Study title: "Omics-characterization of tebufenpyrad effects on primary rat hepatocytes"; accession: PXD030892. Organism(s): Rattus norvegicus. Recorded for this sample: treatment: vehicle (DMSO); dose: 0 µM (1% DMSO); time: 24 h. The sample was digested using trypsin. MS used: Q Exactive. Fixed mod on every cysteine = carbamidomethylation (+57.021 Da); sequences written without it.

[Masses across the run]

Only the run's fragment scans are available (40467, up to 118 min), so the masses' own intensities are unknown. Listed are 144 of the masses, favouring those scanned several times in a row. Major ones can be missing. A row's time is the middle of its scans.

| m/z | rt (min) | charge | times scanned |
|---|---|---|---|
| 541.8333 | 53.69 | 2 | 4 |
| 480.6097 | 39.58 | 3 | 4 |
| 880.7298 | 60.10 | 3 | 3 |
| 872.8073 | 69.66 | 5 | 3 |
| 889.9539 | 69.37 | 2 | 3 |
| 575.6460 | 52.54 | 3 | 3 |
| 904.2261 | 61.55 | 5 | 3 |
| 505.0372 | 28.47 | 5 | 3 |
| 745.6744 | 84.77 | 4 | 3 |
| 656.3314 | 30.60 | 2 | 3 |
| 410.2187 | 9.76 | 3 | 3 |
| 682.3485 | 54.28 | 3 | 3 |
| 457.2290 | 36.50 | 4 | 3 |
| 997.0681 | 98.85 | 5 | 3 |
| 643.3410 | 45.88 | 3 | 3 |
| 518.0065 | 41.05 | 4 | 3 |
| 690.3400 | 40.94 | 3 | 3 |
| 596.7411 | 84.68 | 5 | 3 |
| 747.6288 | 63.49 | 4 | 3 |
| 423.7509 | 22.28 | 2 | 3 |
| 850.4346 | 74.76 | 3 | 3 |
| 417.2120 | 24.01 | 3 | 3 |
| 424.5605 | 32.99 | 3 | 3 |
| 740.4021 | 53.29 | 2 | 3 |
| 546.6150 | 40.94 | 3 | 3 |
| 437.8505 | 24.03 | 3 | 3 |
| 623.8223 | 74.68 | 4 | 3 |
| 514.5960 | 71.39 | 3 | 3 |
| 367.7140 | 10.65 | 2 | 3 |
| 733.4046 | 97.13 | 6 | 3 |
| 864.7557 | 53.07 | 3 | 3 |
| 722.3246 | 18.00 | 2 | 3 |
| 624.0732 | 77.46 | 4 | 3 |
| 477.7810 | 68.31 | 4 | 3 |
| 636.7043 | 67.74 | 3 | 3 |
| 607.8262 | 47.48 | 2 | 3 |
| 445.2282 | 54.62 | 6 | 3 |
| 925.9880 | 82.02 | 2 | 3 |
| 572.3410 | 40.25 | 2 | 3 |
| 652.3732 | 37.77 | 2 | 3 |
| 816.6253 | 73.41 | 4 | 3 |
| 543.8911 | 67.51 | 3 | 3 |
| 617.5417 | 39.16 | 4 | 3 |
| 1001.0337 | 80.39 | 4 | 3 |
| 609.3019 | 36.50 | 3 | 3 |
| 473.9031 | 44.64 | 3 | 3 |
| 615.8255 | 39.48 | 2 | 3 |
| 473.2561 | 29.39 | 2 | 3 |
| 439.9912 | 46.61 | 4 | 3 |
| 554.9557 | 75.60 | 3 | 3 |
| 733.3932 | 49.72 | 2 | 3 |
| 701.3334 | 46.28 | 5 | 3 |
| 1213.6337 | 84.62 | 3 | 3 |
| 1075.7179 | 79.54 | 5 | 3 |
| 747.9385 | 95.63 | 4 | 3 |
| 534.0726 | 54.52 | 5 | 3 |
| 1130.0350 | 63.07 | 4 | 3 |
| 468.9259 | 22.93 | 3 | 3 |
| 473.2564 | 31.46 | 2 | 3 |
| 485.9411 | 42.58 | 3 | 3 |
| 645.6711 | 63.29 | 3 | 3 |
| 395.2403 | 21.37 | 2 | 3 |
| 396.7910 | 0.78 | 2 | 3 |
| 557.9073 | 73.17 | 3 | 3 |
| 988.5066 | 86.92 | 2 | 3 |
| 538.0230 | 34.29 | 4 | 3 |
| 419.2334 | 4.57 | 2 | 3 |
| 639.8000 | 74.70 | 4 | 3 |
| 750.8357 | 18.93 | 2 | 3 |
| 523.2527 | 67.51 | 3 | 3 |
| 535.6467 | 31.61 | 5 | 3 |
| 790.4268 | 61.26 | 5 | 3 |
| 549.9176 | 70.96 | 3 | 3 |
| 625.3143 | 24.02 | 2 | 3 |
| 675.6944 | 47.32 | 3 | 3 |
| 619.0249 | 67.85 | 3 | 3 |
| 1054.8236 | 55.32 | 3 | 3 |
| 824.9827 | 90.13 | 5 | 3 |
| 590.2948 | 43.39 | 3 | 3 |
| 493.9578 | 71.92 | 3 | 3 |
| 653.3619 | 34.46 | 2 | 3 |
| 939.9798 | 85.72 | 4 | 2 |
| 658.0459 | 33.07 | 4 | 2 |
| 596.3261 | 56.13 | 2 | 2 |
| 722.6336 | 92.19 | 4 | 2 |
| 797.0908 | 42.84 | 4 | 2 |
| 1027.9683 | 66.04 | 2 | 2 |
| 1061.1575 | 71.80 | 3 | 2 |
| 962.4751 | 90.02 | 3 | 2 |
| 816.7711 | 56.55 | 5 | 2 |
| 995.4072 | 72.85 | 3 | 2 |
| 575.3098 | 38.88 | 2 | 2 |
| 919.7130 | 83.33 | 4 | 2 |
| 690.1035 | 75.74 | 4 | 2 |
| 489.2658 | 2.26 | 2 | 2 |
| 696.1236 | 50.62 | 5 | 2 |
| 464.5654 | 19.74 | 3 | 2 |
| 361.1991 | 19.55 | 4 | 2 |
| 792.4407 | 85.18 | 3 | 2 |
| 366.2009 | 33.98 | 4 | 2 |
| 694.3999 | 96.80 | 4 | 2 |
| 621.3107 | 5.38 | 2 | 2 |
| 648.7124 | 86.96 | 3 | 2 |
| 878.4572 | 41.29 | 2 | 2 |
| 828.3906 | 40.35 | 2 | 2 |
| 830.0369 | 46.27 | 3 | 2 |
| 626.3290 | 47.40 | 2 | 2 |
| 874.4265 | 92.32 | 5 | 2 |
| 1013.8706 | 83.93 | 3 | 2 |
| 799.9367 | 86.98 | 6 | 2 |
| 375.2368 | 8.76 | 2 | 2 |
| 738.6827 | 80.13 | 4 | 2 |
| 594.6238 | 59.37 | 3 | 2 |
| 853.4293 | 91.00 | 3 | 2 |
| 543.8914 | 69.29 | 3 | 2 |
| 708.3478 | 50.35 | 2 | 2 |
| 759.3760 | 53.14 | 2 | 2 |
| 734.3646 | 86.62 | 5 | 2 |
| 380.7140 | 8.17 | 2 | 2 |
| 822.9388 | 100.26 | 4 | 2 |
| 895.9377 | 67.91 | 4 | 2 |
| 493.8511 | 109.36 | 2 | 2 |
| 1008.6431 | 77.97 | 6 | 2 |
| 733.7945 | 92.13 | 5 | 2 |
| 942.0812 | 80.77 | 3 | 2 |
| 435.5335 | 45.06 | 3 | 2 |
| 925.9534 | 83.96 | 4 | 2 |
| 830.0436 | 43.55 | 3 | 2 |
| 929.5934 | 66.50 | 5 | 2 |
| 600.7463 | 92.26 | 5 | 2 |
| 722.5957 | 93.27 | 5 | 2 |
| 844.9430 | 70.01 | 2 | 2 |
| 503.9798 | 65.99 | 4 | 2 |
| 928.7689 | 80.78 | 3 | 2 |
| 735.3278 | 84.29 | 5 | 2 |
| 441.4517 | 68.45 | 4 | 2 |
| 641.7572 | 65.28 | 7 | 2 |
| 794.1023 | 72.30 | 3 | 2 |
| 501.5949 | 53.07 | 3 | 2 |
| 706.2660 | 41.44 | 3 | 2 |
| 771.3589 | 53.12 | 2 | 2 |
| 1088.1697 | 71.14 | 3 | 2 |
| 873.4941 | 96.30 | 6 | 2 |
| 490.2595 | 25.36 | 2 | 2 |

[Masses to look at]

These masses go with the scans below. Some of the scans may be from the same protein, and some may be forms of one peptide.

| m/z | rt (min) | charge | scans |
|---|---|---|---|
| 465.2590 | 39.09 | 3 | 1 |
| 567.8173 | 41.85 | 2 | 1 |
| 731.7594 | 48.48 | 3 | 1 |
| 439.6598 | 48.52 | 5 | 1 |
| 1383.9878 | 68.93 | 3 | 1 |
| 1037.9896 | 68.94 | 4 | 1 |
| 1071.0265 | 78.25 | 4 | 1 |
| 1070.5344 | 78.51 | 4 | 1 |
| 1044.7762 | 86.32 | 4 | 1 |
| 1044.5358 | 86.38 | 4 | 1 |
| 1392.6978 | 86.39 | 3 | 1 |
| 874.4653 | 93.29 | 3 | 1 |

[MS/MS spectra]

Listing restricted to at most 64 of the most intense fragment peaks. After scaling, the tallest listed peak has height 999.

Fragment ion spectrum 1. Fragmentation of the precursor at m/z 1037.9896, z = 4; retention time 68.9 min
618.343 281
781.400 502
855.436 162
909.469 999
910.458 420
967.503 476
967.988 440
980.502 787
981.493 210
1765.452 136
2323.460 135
Best candidate: AALAQATDCEVEQWNSDDPIPSKDLEQGVAGAYGLLCR via the M+1 peak
Match probability: 55%
Not ruled out: anything else (45%)
Assignments:
- 618.343: y5
- 781.400: y6
- 909.469: y8
- 980.502: y9
- 967.503: y18^2+
- 910.458: y17-NH3^2+

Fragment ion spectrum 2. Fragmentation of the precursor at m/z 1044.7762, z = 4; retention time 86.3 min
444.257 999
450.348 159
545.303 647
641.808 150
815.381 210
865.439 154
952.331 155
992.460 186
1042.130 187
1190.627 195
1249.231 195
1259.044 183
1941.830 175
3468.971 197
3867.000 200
Best candidate: QPRPQEAAEFQAEFVPIAQLAAESDFIVVSCSLTPATR via the M+2 peak
Match probability: 40%
Not ruled out: QPRPQEAAEFQAEFVPIAQ(deam)LAAESDFIVVSCSLTPATR via the M+1 peak (15%); anything else (45%)
Assignments (first sequence):
- 444.257: y4
- 545.303: y5
- 1190.627: y11
- 641.808: b11^2+
- 815.381: b14^2+

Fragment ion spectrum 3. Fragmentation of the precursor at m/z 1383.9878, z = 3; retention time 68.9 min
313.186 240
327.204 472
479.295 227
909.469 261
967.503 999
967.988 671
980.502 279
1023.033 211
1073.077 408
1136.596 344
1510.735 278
Best candidate: AALAQATDCEVEQWNSDDPIPSKDLEQGVAGAYGLLCR via the M+2 peak
Match probability: 50%
Not ruled out: AALAQATDCEVEQWNSDDPIPSKDLEQ(deam)GVAGAYGLLCR via the M+1 peak (5%); anything else (45%)
Assignments (first sequence):
- 909.469: y8
- 980.502: y9
- 1136.596: y11
- 967.503: y18^2+
- 327.204: b4

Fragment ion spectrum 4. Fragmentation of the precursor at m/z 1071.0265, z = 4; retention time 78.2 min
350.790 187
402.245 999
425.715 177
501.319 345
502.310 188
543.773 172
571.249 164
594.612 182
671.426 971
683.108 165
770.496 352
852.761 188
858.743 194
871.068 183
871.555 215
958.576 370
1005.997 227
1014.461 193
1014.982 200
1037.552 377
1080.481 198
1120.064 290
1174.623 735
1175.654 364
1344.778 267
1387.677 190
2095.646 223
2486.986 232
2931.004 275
Best candidate: RLPEAIEEVKN(deam)GGWSSWSPLWMCGYGLSESTVGIVGLGR via the M+2 peak
Match probability: 55%
Not ruled out: anything else (45%)
Assignments:
- 402.245: y4
- 501.319: y5
- 671.426: y7
- 770.496: y8
- 958.576: y10
- 1005.997: b18-NH3^2+

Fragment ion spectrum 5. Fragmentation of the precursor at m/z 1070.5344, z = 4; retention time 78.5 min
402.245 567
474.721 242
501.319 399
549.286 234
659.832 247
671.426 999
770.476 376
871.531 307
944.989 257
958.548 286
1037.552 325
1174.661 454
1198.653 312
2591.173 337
Best candidate: RLPEAIEEVKNGGWSSWSPLWMCGYGLSESTVGIVGLGR via the M+1 peak
Match probability: 45%
Not ruled out: RLPEAIEEVKN(deam)GGWSSWSPLWMCGYGLSESTVGIVGLGR (10%); anything else (45%)
Assignments (first sequence):
- 402.245: y4
- 501.319: y5
- 671.426: y7
- 770.476: y8
- 871.531: y9
- 1174.661: y12
- 1037.552: b9

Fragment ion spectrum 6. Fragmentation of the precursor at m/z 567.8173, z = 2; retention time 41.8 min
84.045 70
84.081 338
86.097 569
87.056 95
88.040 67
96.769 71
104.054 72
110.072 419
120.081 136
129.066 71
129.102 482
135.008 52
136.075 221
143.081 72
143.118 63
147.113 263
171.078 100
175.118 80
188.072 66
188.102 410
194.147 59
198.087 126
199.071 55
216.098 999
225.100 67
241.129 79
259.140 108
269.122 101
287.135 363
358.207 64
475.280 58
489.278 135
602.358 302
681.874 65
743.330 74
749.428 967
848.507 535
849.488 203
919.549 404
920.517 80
Best candidate: NTAVFINISR
Match probability: 99%
Assignments:
- 175.118: y1
- 489.278: y4
- 602.358: y5
- 749.428: y6
- 848.507: y7
- 919.549: y8
- 216.098: b2
- 287.135: b3
- 358.207: y3-NH3
- 198.087: b2-H2O
- 199.071: b2-NH3
- 269.122: b3-H2O
- 87.056: a1
- 188.102: a2
- 259.140: a3
- 86.097: L/I immonium
- 120.081: F immonium

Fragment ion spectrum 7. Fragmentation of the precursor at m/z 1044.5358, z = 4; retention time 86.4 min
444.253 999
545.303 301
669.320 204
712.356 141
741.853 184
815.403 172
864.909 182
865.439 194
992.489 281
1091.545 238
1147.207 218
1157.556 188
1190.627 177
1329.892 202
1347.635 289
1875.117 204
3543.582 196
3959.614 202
Best candidate: QPRPQEAAEFQAEFVPIAQLAAESDFIVVSCSLTPATR via the M+1 peak
Match probability: 60%
Not ruled out: anything else (40%)
Assignments:
- 444.253: y4
- 545.303: y5
- 992.489: y9
- 1091.545: y10
- 1190.627: y11
- 741.853: b13^2+
- 864.909: b15^2+

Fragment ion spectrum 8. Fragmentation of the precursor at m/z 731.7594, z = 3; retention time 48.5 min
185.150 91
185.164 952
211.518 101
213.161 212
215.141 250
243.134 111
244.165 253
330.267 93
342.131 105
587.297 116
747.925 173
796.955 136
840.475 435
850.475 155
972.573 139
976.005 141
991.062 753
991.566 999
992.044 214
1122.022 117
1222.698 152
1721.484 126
Best candidate: VISTLSVGVDHLALDEIKKR
Match probability: 60%
Not ruled out: anything else (40%)
Assignments:
- 972.573: y8
- 796.955: y14^2+
- 840.475: y15^2+
- 991.062: y18^2+
- 213.161: b2
- 185.164: a2
- 215.141: internal TL
- 243.134: internal EI
- 991.566: y18^2+ M+1

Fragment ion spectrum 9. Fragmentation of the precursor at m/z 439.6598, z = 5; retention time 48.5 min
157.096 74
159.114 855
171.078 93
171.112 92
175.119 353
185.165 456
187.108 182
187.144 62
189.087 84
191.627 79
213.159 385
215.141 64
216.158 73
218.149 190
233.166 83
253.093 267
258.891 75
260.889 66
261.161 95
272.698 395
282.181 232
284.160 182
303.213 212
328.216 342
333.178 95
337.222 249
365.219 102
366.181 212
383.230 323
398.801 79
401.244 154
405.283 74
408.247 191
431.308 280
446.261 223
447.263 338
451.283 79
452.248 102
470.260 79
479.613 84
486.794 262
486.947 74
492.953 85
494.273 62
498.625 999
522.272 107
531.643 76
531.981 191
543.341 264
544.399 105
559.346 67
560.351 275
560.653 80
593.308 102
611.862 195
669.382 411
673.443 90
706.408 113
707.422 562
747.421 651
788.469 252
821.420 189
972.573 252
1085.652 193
Best candidate: VISTLSVGVDHLALDEIKKR via the M+1 peak
Match probability: 99%
Assignments:
- 175.119: y1
- 303.213: y2
- 431.308: y3
- 216.158: y3^2+
- 544.399: y4
- 272.698: y4^2+
- 673.443: y5
- 337.222: y5^2+
- 788.469: y6
- 451.283: y7^2+
- 972.573: y8
- 486.794: y8^2+
- 1085.652: y9
- 543.341: y9^2+
- 611.862: y10^2+
- 408.247: y10^3+
- 669.382: y11^2+
- 479.613: y12^3+
- 747.421: y13^2+
- 498.625: y13^3+
- 531.643: y14^3+
- 560.653: y15^3+
- 213.159: b2
- 401.244: b4
- 328.216: y5-H2O^2+
- 282.181: b3-H2O
- 383.230: b4-H2O
- 185.165: a2
- 157.096: internal VG
- 159.114: internal SV-CO
- 171.078: internal ST-H2O
- 187.108: internal SV
- 187.144: internal TL-CO
- 189.087: internal ST
- 215.141: internal TL
- 253.093: internal DH
- 366.181: internal DHL
- 531.981: y14^3+ M+1

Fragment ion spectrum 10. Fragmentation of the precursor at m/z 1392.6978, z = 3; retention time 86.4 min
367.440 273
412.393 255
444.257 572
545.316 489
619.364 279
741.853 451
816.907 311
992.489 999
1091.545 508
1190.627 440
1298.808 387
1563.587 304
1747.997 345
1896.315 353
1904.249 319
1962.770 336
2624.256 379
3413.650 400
Best candidate: QPRPQEAAEFQAEFVPIAQLAAESDFIVVSCSLTPATR via the M+2 peak
Match probability: 30%
Not ruled out: QPRPQEAAEFQAEFVPIAQ(deam)LAAESDFIVVSCSLTPATR via the M+1 peak (25%); anything else (45%)
Assignments (first sequence):
- 444.257: y4
- 992.489: y9
- 1091.545: y10
- 1190.627: y11
- 741.853: b13^2+

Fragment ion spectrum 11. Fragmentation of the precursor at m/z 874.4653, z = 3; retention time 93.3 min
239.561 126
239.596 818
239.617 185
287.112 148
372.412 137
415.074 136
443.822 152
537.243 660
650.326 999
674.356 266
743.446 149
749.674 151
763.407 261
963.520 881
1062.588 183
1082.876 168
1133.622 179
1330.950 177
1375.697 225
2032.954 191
Best candidate: VGYTPGVLTDATAELAVSLLLTTCR
Match probability: 90%
Assignments:
- 537.243: y4
- 650.326: y5
- 763.407: y6
- 963.520: y8
- 1062.588: y9
- 1133.622: y10
- 674.356: b7

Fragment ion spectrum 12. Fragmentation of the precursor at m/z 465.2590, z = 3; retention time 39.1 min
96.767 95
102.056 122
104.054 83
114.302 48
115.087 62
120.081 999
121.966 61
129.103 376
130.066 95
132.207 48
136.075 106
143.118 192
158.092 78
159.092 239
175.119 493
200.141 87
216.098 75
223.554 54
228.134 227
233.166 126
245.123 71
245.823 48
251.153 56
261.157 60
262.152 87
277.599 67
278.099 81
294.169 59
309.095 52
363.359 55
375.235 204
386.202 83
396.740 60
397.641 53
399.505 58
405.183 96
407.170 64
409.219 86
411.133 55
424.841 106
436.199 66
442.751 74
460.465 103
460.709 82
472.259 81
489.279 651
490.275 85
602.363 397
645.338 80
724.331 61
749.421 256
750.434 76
Relative to scan 6, the neutral mass is about 259.14 Da heavier. Recurring here: that scan's y1, y4, y5 and y6.
Best candidate: MKNTAVFINISR
Match probability: 98%
Assignments:
- 175.119: y1
- 262.152: y2
- 375.235: y3
- 489.279: y4
- 602.363: y5
- 749.421: y6
- 645.338: b6
- 158.092: y1-NH3
- 245.123: y2-NH3
- 472.259: y4-NH3
- 200.141: internal IN-CO
- 216.098: internal NT
- 228.134: internal IN
- 386.202: internal NTAV
- 104.054: M immonium
- 120.081: F immonium

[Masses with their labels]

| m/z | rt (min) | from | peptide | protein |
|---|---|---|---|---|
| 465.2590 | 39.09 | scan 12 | MKNTAVFINISR | Grhpr |
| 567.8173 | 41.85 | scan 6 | NTAVFINISR | Grhpr |
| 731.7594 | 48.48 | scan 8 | VISTLSVGVDHLALDEIKKR (uncertain) | Grhpr, if the peptide is right |
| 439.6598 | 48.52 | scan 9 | VISTLSVGVDHLALDEIKKR via the M+1 peak | Grhpr |
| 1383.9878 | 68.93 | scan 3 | AALAQATDCEVEQWNSDDPIPSKDLEQGVAGAYGLLCR via the M+2 peak (uncertain) | a variant or close relative of Grhpr, if the peptide is right |
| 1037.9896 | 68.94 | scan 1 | AALAQATDCEVEQWNSDDPIPSKDLEQGVAGAYGLLCR via the M+1 peak (uncertain) | a variant or close relative of Grhpr, if the peptide is right |
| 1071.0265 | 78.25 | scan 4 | RLPEAIEEVKN(deam)GGWSSWSPLWMCGYGLSESTVGIVGLGR via the M+2 peak (uncertain) | Grhpr, if the peptide is right |
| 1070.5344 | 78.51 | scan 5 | RLPEAIEEVKNGGWSSWSPLWMCGYGLSESTVGIVGLGR via the M+1 peak (only a guess) | Grhpr, if the peptide is right |
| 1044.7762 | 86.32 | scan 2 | QPRPQEAAEFQAEFVPIAQLAAESDFIVVSCSLTPATR via the M+2 peak (only a guess) | Grhpr, if the peptide is right |
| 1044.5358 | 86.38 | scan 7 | QPRPQEAAEFQAEFVPIAQLAAESDFIVVSCSLTPATR via the M+1 peak (uncertain) | Grhpr, if the peptide is right |
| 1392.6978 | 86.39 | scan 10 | QPRPQEAAEFQAEFVPIAQLAAESDFIVVSCSLTPATR via the M+2 peak (only a guess) | Grhpr, if the peptide is right |
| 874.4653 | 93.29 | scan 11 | VGYTPGVLTDATAELAVSLLLTTCR | Grhpr |

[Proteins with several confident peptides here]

- Scans 6, 9, 11 and 12: 4 peptides of Glyoxylate reductase/hydroxypyruvate reductase (Grhpr, A0A8J8XIM5). These scans cover residues 121-140, 144-168 and 278-289 of its 372 residues. Scans 1, 2, 3, 4, 5, 7, 8 and 10 may belong here too.